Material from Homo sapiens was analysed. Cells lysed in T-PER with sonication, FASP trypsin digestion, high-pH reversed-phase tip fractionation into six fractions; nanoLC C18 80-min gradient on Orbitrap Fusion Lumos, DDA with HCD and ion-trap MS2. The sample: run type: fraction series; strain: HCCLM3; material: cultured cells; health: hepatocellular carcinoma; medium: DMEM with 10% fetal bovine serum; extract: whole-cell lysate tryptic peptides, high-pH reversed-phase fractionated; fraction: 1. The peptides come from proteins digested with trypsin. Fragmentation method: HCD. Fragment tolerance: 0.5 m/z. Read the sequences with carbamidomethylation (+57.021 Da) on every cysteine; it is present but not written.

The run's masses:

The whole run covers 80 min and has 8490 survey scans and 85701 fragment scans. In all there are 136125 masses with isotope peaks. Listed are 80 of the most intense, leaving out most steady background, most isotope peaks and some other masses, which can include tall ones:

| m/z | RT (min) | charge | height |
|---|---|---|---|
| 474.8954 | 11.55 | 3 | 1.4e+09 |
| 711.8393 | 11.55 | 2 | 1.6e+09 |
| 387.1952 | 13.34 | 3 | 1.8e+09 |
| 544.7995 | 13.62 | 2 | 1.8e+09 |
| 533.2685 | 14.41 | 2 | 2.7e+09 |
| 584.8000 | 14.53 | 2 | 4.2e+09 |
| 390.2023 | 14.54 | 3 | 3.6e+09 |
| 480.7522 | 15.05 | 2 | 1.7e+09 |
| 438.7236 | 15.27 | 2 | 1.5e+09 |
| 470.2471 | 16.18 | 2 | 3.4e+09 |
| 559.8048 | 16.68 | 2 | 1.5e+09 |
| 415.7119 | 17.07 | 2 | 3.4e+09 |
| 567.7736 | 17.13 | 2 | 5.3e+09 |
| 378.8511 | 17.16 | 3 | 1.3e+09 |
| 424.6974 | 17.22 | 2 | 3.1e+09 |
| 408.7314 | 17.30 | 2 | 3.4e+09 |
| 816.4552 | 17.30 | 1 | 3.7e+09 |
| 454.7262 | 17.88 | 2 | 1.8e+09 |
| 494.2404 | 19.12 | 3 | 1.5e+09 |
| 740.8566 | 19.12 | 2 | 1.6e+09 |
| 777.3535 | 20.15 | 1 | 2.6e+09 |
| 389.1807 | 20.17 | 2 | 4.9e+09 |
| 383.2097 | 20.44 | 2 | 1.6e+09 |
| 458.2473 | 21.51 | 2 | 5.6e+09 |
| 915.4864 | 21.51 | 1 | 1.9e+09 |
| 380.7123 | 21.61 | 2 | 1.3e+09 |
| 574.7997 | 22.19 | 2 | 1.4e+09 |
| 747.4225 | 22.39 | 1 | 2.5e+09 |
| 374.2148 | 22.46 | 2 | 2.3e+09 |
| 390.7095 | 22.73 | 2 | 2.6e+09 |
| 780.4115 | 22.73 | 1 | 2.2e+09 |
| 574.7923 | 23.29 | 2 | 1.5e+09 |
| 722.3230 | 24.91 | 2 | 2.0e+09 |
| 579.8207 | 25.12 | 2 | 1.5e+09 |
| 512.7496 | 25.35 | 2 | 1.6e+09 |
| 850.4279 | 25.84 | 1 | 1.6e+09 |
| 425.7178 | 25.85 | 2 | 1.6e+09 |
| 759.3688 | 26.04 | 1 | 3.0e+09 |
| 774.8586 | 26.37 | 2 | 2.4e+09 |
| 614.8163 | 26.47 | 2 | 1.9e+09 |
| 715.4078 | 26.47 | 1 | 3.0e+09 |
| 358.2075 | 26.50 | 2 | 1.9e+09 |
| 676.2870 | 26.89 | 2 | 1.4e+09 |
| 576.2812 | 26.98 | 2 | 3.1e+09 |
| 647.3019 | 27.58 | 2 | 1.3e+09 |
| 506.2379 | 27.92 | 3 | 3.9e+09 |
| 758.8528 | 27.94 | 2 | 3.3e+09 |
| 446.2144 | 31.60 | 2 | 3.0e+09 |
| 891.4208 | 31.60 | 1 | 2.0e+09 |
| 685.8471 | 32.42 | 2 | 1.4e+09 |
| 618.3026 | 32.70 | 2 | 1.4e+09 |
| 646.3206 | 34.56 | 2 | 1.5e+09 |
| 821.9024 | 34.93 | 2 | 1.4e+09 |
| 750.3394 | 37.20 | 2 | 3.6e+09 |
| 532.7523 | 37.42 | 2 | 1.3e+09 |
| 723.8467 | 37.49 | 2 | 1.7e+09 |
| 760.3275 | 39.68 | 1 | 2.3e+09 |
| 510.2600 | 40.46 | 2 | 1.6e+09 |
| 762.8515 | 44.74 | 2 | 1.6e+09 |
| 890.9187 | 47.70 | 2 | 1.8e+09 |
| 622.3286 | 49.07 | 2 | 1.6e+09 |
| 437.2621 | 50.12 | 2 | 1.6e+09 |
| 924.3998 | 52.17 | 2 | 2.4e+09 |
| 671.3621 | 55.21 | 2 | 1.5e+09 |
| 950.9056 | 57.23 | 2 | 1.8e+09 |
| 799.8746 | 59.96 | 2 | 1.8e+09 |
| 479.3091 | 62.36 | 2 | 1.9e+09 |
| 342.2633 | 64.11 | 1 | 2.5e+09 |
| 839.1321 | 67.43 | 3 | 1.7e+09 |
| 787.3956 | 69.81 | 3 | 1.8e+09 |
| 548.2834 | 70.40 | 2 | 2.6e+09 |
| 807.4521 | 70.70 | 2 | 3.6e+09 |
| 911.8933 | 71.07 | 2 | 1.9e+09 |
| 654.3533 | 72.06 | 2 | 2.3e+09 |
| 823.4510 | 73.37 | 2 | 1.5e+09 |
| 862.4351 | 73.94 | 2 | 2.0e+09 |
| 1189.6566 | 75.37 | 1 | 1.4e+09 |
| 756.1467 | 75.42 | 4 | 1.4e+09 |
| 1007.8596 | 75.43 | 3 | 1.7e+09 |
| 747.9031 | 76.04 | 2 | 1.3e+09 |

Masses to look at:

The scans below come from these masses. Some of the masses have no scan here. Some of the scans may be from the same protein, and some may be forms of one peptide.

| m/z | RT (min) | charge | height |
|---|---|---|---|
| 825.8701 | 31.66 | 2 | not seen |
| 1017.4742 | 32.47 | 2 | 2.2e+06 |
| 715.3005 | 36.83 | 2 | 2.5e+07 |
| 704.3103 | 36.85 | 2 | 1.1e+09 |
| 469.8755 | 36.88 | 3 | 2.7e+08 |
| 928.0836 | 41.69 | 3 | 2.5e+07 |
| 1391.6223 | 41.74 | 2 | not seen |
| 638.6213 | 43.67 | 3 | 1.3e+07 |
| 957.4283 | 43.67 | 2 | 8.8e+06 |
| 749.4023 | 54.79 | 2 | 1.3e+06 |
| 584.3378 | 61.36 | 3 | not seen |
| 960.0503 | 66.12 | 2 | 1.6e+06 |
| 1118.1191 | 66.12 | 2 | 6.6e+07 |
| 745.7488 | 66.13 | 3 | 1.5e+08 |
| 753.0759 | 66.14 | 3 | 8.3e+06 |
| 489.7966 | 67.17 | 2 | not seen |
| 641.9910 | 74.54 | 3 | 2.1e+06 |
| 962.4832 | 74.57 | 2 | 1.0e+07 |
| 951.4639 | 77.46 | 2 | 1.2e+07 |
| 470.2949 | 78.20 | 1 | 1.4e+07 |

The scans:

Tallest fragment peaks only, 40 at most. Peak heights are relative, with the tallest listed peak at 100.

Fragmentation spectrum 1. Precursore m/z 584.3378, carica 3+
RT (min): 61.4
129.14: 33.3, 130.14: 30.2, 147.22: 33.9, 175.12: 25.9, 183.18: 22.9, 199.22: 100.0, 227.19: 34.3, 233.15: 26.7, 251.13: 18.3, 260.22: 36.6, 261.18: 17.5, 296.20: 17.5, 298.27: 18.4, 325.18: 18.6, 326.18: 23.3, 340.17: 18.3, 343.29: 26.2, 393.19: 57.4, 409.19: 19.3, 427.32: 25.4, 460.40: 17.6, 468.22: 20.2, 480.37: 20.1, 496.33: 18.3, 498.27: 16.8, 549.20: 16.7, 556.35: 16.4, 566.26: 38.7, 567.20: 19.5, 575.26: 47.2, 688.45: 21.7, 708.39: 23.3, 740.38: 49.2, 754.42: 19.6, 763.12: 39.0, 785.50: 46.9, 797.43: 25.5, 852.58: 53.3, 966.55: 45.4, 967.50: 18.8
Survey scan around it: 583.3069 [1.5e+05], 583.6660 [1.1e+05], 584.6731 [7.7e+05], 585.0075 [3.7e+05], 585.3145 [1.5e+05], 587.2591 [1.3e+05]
Assigned peaks: 129.14 y1-H2O, 147.22 y1, 199.22 a2, 227.19 b2, 260.22 y2, 340.17 b3, 460.40 y4, 496.33 b4, 575.26 y5, 688.45 y6, 708.39 b6, 754.42 y14-NH3²⁺ or y14-H2O²⁺, 763.12 y14²⁺, 785.50 y7, 852.58 b8, 966.55 b9, 967.50 b9 iso1
Best candidate: LIIRPDSGNPLDTVLK - 0.99

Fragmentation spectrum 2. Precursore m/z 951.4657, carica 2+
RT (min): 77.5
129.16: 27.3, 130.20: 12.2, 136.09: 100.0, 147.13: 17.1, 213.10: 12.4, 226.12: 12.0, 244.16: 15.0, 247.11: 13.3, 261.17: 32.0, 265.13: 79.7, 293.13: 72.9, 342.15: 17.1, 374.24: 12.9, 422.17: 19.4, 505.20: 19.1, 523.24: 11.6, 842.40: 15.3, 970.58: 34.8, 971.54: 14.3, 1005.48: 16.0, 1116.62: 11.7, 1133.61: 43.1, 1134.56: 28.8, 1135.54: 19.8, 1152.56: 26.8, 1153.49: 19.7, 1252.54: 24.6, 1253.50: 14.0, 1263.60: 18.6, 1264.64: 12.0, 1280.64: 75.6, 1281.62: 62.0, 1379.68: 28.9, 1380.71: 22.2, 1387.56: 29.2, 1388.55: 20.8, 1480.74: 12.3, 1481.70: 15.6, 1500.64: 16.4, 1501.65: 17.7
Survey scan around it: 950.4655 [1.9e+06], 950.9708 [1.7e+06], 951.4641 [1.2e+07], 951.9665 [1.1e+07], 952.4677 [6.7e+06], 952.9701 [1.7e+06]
Assigned peaks: -
Best candidate: no peptide assigned

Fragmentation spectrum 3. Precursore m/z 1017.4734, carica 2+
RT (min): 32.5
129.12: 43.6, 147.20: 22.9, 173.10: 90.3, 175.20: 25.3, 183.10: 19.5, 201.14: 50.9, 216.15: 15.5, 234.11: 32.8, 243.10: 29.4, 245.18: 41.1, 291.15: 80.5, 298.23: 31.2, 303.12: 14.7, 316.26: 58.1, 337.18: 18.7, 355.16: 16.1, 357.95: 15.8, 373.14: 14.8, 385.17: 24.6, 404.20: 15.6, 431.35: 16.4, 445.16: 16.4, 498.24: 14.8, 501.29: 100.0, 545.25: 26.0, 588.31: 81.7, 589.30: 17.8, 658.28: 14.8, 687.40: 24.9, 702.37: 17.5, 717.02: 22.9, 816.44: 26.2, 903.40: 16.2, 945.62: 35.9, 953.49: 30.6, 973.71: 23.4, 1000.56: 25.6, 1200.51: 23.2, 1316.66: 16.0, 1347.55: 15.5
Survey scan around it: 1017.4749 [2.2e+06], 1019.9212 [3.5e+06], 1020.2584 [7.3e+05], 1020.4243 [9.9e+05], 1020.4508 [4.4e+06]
Assigned peaks: 129.12 y1-H2O, 147.20 y1, 173.10 a2, 183.10 b2-H2O, 201.14 b2, 216.15 y2-H2O, 234.11 y2, 291.15 y3, 298.23 b3-H2O, 316.26 b3, 404.20 y4, 445.16 b4, 498.24 b5-H2O, 501.29 y5, 545.25 b10²⁺, 588.31 y6, 589.30 y6 iso1, 687.40 y7, 702.37 y13²⁺, 816.44 y8, 945.62 y9, 1200.51 b11-H2O, 1316.66 y12, 1347.55 b12
Best candidate: SLDEADSENKEEVSPLGSK - 0.99

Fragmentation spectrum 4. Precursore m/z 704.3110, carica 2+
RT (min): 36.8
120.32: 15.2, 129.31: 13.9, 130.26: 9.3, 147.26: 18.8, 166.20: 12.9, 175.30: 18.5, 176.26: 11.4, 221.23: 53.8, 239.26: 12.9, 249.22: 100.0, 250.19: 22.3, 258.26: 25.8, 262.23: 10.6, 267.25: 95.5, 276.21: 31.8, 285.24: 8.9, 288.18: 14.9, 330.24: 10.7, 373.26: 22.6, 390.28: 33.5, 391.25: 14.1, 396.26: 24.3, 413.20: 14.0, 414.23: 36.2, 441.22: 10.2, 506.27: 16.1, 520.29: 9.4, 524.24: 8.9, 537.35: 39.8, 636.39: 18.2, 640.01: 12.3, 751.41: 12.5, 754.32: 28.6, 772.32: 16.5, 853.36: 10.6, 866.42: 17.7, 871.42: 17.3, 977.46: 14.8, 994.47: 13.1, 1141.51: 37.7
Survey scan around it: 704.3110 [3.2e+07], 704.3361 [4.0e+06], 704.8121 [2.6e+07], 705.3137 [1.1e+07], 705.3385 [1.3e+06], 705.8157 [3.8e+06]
Assigned peaks: 147.26 y1, 239.26 a2, 249.22 b2-H2O, 258.26 y2-H2O, 267.25 b2, 276.21 y2, 373.26 y3-NH3, 390.28 y3, 396.26 b3-H2O, 414.23 b3, 520.29 y4-NH3, 524.24 b4-H2O, 537.35 y4, 636.39 y5, 640.01 y10²⁺, 751.41 y6, 754.32 b6-H2O, 772.32 b6, 853.36 b7-H2O, 866.42 y7, 871.42 b7, 977.46 y8-NH3, 994.47 y8, 1141.51 y9
Best candidate: EHFQDDVFNEK - 0.99

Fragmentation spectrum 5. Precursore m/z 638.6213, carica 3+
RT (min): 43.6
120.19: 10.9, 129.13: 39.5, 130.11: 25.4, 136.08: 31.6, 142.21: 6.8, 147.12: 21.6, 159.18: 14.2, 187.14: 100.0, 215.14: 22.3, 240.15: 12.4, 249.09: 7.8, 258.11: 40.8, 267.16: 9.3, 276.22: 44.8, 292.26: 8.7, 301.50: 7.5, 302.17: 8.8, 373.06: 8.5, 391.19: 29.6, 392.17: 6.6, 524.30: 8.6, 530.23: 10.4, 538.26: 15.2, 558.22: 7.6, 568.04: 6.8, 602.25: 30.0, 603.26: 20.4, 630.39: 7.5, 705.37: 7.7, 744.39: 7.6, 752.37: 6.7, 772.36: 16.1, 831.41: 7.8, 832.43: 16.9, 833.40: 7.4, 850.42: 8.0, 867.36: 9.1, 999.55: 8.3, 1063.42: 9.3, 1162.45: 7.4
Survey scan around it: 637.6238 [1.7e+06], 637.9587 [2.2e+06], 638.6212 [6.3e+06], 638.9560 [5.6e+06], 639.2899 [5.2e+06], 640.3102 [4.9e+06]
Assigned peaks: 120.19 imm F, 129.13 y1-H2O, 136.08 imm Y, 147.12 y1, 187.14 a2, 215.14 b2, 258.11 y2-H2O, 276.22 y2, 391.19 y3, 392.17 y3 iso1, 524.30 b8²⁺, 538.26 y4, 630.39 b10-H2O²⁺, 744.39 a6, 752.37 y6, 772.36 b6, 867.36 y7, 1162.45 b9
Best candidate: DVYKEHFQDDVFN[Deamidated]EK - 0.99

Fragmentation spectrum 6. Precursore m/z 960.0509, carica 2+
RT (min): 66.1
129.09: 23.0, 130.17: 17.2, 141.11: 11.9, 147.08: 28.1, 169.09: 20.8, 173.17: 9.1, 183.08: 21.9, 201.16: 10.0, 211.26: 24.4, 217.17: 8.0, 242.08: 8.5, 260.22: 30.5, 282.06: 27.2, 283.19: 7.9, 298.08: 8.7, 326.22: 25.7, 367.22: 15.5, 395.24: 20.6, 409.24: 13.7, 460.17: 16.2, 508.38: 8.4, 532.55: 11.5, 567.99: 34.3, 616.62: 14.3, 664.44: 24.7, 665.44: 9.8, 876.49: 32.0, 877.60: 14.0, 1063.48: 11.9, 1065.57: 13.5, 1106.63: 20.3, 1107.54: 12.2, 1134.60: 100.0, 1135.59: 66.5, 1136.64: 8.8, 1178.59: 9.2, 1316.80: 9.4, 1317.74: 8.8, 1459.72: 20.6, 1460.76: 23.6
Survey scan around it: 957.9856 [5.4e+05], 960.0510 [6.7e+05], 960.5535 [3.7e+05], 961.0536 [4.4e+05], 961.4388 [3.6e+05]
Relative to scan 1, the neutral mass is about 168.10 Da heavier. Shared peaks include that scan's y1, y2 and y4. Shifted by that mass: scan 1's b2 to 395.24 (b4 here), b3 to 508.38 (b5 here), b4 to 664.44 (b6 here), b6 to 876.49 (b8 here), b9 to 1134.60 (b11 here).
Assigned peaks: 129.09 y1-H2O, 141.11 a2, 147.08 y1, 169.09 b2, 242.08 y2-H2O, 260.22 y2, 282.06 b3, 367.22 a4, 395.24 b4, 460.17 y4, 508.38 b5, 567.99 b11²⁺, 664.44 b6, 665.44 b6 iso1, 876.49 b8, 877.60 b8 iso1, 1106.63 a11, 1134.60 b11, 1135.59 b11 iso1, 1459.72 b14
Best candidate: APLIIRPDSGNPLDTVLK - 0.99

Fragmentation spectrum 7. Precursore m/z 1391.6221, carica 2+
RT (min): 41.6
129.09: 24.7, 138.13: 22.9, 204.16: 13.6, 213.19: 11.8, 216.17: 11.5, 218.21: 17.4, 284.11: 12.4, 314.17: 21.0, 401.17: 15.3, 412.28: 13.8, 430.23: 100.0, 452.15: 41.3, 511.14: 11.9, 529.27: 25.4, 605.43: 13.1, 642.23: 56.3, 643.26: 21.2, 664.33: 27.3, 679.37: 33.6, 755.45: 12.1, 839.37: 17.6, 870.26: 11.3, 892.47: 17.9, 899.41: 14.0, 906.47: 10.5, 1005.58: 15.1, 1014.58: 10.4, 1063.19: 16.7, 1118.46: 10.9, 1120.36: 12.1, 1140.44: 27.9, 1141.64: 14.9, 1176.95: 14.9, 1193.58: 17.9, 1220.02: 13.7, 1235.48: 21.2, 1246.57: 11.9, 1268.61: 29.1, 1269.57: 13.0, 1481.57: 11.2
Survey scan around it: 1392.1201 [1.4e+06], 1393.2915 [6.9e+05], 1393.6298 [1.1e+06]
Assigned peaks: 129.09 y1-H2O, 218.21 y2, 412.28 y4-H2O, 430.23 y4, 642.23 y6, 643.26 y6 iso1, 755.45 y7, 892.47 y8, 1014.58 b17²⁺, 1118.46 y10, 1120.36 b10, 1220.02 y21²⁺, 1235.48 b11, 1246.57 y11, 1268.61 y22-H2O²⁺
Best candidate: IDDPTDSKPEDWDKPEHIPDPDAK with a sodium ion in place of a proton (+21.982 Da); the site is not settled - 0.40

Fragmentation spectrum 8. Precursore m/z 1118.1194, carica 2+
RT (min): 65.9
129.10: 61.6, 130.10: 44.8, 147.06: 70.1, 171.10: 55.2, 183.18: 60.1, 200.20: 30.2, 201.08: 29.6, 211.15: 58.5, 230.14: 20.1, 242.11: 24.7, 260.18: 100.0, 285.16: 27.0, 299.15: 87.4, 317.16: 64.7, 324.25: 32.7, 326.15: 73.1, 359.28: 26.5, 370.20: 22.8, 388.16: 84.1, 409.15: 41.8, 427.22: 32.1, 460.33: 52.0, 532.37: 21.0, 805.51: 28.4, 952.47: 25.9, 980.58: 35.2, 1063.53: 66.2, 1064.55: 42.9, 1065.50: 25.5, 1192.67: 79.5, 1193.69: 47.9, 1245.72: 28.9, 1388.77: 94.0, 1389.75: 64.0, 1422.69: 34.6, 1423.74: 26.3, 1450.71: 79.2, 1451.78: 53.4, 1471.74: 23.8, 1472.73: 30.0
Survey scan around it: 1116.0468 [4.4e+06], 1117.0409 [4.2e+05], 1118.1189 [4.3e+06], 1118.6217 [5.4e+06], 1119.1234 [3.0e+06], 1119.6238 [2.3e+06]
Against scan 6, this peptide measures about 316.14 Da heavier. The two peak together, so the shorter may have broken off the longer in the ion source. Shared peaks include scan 6's y1, y2 and y4. Shifted by that mass: scan 6's b6 to 980.58 (b9 here), b8 to 1192.67 (b11 here), b11 to 1450.71 (b14 here).
Assigned peaks: 129.10 y1-H2O, 147.06 y1, 171.10 b2-H2O, 242.11 y2-H2O, 260.18 y2, 299.15 b3-H2O, 317.16 b3, 359.28 y3, 370.20 b4-H2O, 388.16 b4, 460.33 y4, 952.47 a9, 980.58 b9, 1192.67 b11, 1193.69 b11 iso1, 1450.71 b14, 1451.78 b14 iso1
Best candidate: STQAPLIIRPDSGNPLDTVLK - 0.90

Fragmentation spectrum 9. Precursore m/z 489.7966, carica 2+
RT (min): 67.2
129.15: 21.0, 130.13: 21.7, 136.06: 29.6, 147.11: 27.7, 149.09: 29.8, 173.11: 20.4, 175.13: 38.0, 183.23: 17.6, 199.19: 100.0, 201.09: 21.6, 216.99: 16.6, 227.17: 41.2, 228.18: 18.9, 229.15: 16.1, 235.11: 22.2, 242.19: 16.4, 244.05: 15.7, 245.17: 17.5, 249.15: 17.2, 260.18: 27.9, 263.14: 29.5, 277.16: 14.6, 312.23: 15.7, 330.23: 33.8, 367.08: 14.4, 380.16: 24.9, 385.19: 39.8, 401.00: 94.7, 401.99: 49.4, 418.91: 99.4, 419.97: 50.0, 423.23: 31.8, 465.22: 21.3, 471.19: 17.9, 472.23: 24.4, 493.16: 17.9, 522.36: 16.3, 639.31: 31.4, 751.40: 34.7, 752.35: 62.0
Assigned peaks: 129.15 y1-H2O, 130.13 y1-NH3, 136.06 imm Y, 147.11 y1, 199.19 a2, 227.17 b2, 242.19 y2-H2O, 260.18 y2, 312.23 a3, 423.23 y3, 639.31 y5, 752.35 y6
Best candidate: LLLTDYLK - 0.90

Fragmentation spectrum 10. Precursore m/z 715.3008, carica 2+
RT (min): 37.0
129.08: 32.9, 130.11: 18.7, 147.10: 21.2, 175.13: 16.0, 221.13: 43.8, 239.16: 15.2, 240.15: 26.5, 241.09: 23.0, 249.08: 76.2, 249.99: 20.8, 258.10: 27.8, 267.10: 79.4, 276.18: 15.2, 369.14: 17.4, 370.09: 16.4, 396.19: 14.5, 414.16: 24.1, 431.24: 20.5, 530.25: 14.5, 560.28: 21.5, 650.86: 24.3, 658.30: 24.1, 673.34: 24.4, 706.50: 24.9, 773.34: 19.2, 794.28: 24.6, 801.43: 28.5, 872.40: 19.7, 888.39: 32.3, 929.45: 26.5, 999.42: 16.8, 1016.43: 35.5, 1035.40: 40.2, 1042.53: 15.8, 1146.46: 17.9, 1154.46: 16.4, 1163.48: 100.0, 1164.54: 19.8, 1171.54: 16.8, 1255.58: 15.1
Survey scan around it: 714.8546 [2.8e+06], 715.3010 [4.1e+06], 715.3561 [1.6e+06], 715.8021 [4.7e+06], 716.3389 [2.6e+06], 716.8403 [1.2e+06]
Relative to scan 4, this peptide measures about 21.98 Da heavier. Shared peaks include that scan's b2, b3, y1 and y2. Moved by the same mass, divided by the ion's charge: that scan's b6 to 794.28, y7 to 888.39, y8 to 1016.43, y9 to 1163.48, y10²⁺ to 650.86.
Assigned peaks: 129.08 y1-H2O, 147.10 y1, 239.16 a2, 249.08 b2-H2O, 258.10 y2-H2O, 267.10 b2, 276.18 y2, 396.19 b3-H2O, 414.16 b3, 650.86 y10²⁺, 706.50 prec-H2O²⁺, 794.28 b6, 888.39 y7, 999.42 y8-NH3, 1016.43 y8, 1146.46 y9-NH3, 1154.46 b9, 1163.48 y9, 1164.54 y9 iso1
Best candidate: EHFQDDVFNEK with a sodium ion in place of a proton (+21.982 Da) (unlocalised) - 0.90

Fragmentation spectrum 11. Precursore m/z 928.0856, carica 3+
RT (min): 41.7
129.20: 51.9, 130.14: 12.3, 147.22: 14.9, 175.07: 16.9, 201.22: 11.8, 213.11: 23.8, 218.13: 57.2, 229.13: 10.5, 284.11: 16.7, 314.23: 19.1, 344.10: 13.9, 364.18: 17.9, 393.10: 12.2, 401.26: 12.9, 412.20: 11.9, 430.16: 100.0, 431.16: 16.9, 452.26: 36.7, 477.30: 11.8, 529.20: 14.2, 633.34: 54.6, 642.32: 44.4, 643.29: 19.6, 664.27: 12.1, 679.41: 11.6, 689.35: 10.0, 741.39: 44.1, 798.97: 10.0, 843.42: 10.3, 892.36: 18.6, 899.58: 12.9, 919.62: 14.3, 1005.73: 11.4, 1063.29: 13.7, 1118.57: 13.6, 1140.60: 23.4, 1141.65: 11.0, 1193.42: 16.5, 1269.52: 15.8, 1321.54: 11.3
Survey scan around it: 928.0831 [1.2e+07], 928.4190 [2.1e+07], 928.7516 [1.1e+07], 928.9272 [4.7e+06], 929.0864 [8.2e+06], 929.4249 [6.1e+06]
Assigned peaks: 129.20 y1-H2O, 147.22 y1, 218.13 y2, 229.13 b2, 344.10 b3, 412.20 y4-H2O, 430.16 y4, 431.16 y4 iso1, 642.32 y6, 643.29 y6 iso1, 892.36 y8, 1063.29 y18²⁺, 1118.57 y10
Best candidate: IDDPTDSKPEDWDKPEHIPDPDAK with a sodium ion in place of a proton (+21.982 Da) (unlocalised) - 0.40

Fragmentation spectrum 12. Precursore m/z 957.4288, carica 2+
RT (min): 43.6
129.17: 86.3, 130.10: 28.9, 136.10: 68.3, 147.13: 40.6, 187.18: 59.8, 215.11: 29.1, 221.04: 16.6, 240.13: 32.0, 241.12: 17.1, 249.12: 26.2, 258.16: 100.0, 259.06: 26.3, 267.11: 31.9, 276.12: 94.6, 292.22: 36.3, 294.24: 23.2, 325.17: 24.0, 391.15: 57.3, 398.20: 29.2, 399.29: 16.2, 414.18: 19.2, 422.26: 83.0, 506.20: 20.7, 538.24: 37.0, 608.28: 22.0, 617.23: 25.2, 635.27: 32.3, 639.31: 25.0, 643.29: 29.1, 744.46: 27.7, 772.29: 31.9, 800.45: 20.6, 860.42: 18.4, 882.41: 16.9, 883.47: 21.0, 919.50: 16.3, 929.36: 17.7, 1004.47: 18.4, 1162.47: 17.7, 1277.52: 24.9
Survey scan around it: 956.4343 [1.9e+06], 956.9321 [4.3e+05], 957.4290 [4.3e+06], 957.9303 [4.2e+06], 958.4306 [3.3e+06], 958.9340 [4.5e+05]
The same neutral mass as scan 5, in a different charge state and at about the same time. Recurring here: that scan's b2, b6, b9, y1, y2, y3 and y4.
Assigned peaks: 129.17 y1-H2O, 136.10 imm Y, 147.13 y1, 187.18 a2, 215.11 b2, 258.16 y2-H2O, 276.12 y2, 391.15 y3, 506.20 b4, 538.24 y4, 617.23 b5-H2O, 635.27 b5, 639.31 b10²⁺, 744.46 a6, 772.29 b6, 919.50 b7, 1162.47 b9, 1277.52 b10
Best candidate: DVYKEHFQDDVFN[Deamidated]EK - 0.99

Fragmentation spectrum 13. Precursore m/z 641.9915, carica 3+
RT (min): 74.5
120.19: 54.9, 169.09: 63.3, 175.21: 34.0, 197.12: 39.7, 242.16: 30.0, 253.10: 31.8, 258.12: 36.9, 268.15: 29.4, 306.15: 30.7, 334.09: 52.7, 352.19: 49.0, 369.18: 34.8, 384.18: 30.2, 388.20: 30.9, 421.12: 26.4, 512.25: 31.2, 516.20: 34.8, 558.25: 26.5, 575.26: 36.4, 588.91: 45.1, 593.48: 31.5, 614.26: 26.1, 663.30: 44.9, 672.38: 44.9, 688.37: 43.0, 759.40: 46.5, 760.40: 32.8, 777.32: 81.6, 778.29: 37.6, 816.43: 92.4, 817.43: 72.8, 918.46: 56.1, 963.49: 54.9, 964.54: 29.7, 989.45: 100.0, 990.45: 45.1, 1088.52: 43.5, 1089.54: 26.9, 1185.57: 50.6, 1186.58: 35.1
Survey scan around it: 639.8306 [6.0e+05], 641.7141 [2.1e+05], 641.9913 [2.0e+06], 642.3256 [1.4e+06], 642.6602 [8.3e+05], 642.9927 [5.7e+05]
Assigned peaks: 120.19 imm F, 242.16 y4-H2O²⁺, 306.15 a2, 334.09 b2, 388.20 y3, 421.12 b3, 516.20 b4-H2O, 558.25 y5, 663.30 b5, 672.38 y7, 759.40 y8, 777.32 b6, 778.29 b6 iso1, 816.43 y9, 963.49 y10, 964.54 y10 iso1
Best candidate: M[Oxidation]WSIENIAFGSGGGLLQK - 0.98

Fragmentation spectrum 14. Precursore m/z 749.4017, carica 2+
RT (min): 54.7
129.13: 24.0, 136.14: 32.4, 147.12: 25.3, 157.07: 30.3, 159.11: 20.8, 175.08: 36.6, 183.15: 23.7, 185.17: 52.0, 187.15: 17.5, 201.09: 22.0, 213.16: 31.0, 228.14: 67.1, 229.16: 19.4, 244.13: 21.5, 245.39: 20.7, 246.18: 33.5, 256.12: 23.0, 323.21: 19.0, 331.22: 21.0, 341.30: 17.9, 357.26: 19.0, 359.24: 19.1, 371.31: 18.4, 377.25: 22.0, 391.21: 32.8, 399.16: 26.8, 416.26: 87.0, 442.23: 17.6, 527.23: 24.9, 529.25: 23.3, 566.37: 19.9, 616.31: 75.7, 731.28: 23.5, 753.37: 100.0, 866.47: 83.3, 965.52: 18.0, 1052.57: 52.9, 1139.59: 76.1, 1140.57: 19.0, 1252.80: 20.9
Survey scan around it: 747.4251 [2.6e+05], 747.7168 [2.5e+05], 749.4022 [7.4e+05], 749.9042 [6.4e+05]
Assigned peaks: 147.12 a2, 157.07 b2-H2O or y1-H2O, 175.08 y1 or b2, 228.14 b3-H2O, 246.18 b3, 331.22 a4, 341.30 b4-H2O, 359.24 b4, 377.25 y7²⁺, 399.16 y4-NH3, 416.26 y4, 527.23 y10²⁺, 529.25 y5, 616.31 y6, 753.37 y7, 866.47 y8, 965.52 y9, 1052.57 y10, 1139.59 y11, 1140.57 y11 iso1, 1252.80 y12
Best candidate: SSALSSVLHSIPSGR - 0.99

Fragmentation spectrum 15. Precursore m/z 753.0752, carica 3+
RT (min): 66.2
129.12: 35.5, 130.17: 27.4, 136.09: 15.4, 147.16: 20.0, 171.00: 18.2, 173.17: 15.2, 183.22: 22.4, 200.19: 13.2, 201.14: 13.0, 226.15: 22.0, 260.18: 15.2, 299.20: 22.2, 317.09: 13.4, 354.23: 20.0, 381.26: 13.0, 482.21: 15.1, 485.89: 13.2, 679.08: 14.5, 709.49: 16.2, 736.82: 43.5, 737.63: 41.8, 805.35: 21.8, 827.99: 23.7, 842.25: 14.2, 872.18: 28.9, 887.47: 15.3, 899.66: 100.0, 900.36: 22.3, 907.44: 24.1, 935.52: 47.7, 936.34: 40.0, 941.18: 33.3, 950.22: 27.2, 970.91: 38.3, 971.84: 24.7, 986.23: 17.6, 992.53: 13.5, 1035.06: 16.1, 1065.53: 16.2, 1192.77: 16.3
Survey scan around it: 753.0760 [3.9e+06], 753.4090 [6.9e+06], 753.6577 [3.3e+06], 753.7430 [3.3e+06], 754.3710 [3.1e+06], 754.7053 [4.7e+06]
Assigned peaks: -
Best candidate: no reliable match

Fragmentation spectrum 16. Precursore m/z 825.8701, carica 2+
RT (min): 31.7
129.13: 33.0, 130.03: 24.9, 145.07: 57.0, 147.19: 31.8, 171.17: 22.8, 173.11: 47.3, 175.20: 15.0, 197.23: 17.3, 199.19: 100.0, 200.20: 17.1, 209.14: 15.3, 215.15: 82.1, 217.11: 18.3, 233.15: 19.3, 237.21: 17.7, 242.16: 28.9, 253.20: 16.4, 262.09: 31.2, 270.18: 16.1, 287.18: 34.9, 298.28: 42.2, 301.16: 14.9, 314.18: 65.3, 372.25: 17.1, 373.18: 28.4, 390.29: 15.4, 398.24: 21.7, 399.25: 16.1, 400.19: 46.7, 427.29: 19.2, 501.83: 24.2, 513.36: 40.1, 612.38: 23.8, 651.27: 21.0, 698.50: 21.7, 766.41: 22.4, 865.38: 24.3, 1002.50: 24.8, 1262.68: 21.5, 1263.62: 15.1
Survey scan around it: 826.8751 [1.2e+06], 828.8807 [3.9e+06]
Assigned peaks: 129.13 y1-H2O, 145.07 a2, 147.19 y1, 173.11 b2, 242.16 b3-H2O, 262.09 y2, 372.25 y3-H2O, 373.18 y3-NH3, 390.29 y3, 501.83 y8²⁺, 651.27 y5, 766.41 y6, 865.38 y7, 1002.50 y8, 1262.68 y10, 1263.62 y10 iso1
Best candidate: TASEPYHVDNFQDK - 0.99

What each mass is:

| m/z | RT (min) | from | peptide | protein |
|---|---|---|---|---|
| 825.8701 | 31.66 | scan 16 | TASEPYHVDNFQDK | TTL |
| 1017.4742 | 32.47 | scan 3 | SLDEADSENKEEVSPLGSK | FGD6 |
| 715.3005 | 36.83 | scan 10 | EHFQDDVFNEK, carrying a sodium ion in place of a proton (+21.982 Da) at an undetermined site | NAMPT |
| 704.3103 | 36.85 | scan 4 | EHFQDDVFNEK | NAMPT |
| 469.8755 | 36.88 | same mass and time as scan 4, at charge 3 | EHFQDDVFNEK | NAMPT |
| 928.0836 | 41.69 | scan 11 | IDDPTDSKPEDWDKPEHIPDPDAK with a sodium ion in place of a proton (+21.982 Da) (unlocalised) (only a guess) | CALR, if the peptide is right |
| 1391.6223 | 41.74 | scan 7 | IDDPTDSKPEDWDKPEHIPDPDAK + a sodium ion in place of a proton (+21.982 Da) (site open) (only a guess) | CALR, if the peptide is right |
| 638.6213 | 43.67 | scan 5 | DVYKEHFQDDVFN[Deamidated]EK | NAMPT |
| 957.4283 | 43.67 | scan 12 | DVYKEHFQDDVFN[Deamidated]EK | NAMPT |
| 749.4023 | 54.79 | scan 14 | SSALSSVLHSIPSGR | FGD6 |
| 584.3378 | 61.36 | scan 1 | LIIRPDSGNPLDTVLK | NAMPT |
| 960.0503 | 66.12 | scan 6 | APLIIRPDSGNPLDTVLK | NAMPT |
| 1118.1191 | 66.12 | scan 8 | STQAPLIIRPDSGNPLDTVLK | NAMPT |
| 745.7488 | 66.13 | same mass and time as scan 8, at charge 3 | STQAPLIIRPDSGNPLDTVLK | NAMPT |
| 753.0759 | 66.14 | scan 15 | unassigned | - |
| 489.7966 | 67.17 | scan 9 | LLLTDYLK | FGD6 |
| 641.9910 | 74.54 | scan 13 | M[Oxidation]WSIENIAFGSGGGLLQK | NAMPT |
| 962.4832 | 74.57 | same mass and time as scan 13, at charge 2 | M[Oxidation]WSIENIAFGSGGGLLQK | NAMPT |
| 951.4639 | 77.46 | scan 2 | unassigned | - |
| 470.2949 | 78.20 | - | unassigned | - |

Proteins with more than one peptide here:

- Scans 1, 4, 5, 6, 8, 10, 12 and 13: 6 peptides of Nicotinamide phosphoribosyltransferase (NAMPT, P43490). These scans cover residues 85-99, 303-323 and 372-389 of its 491 residues.
- Scans 3, 9 and 14: 3 peptides of FYVE, RhoGEF and PH domain-containing protein 6 (FGD6, Q6ZV73). These scans cover residues 1024-1031, 1197-1215 and 1301-1315 of its 1430 residues.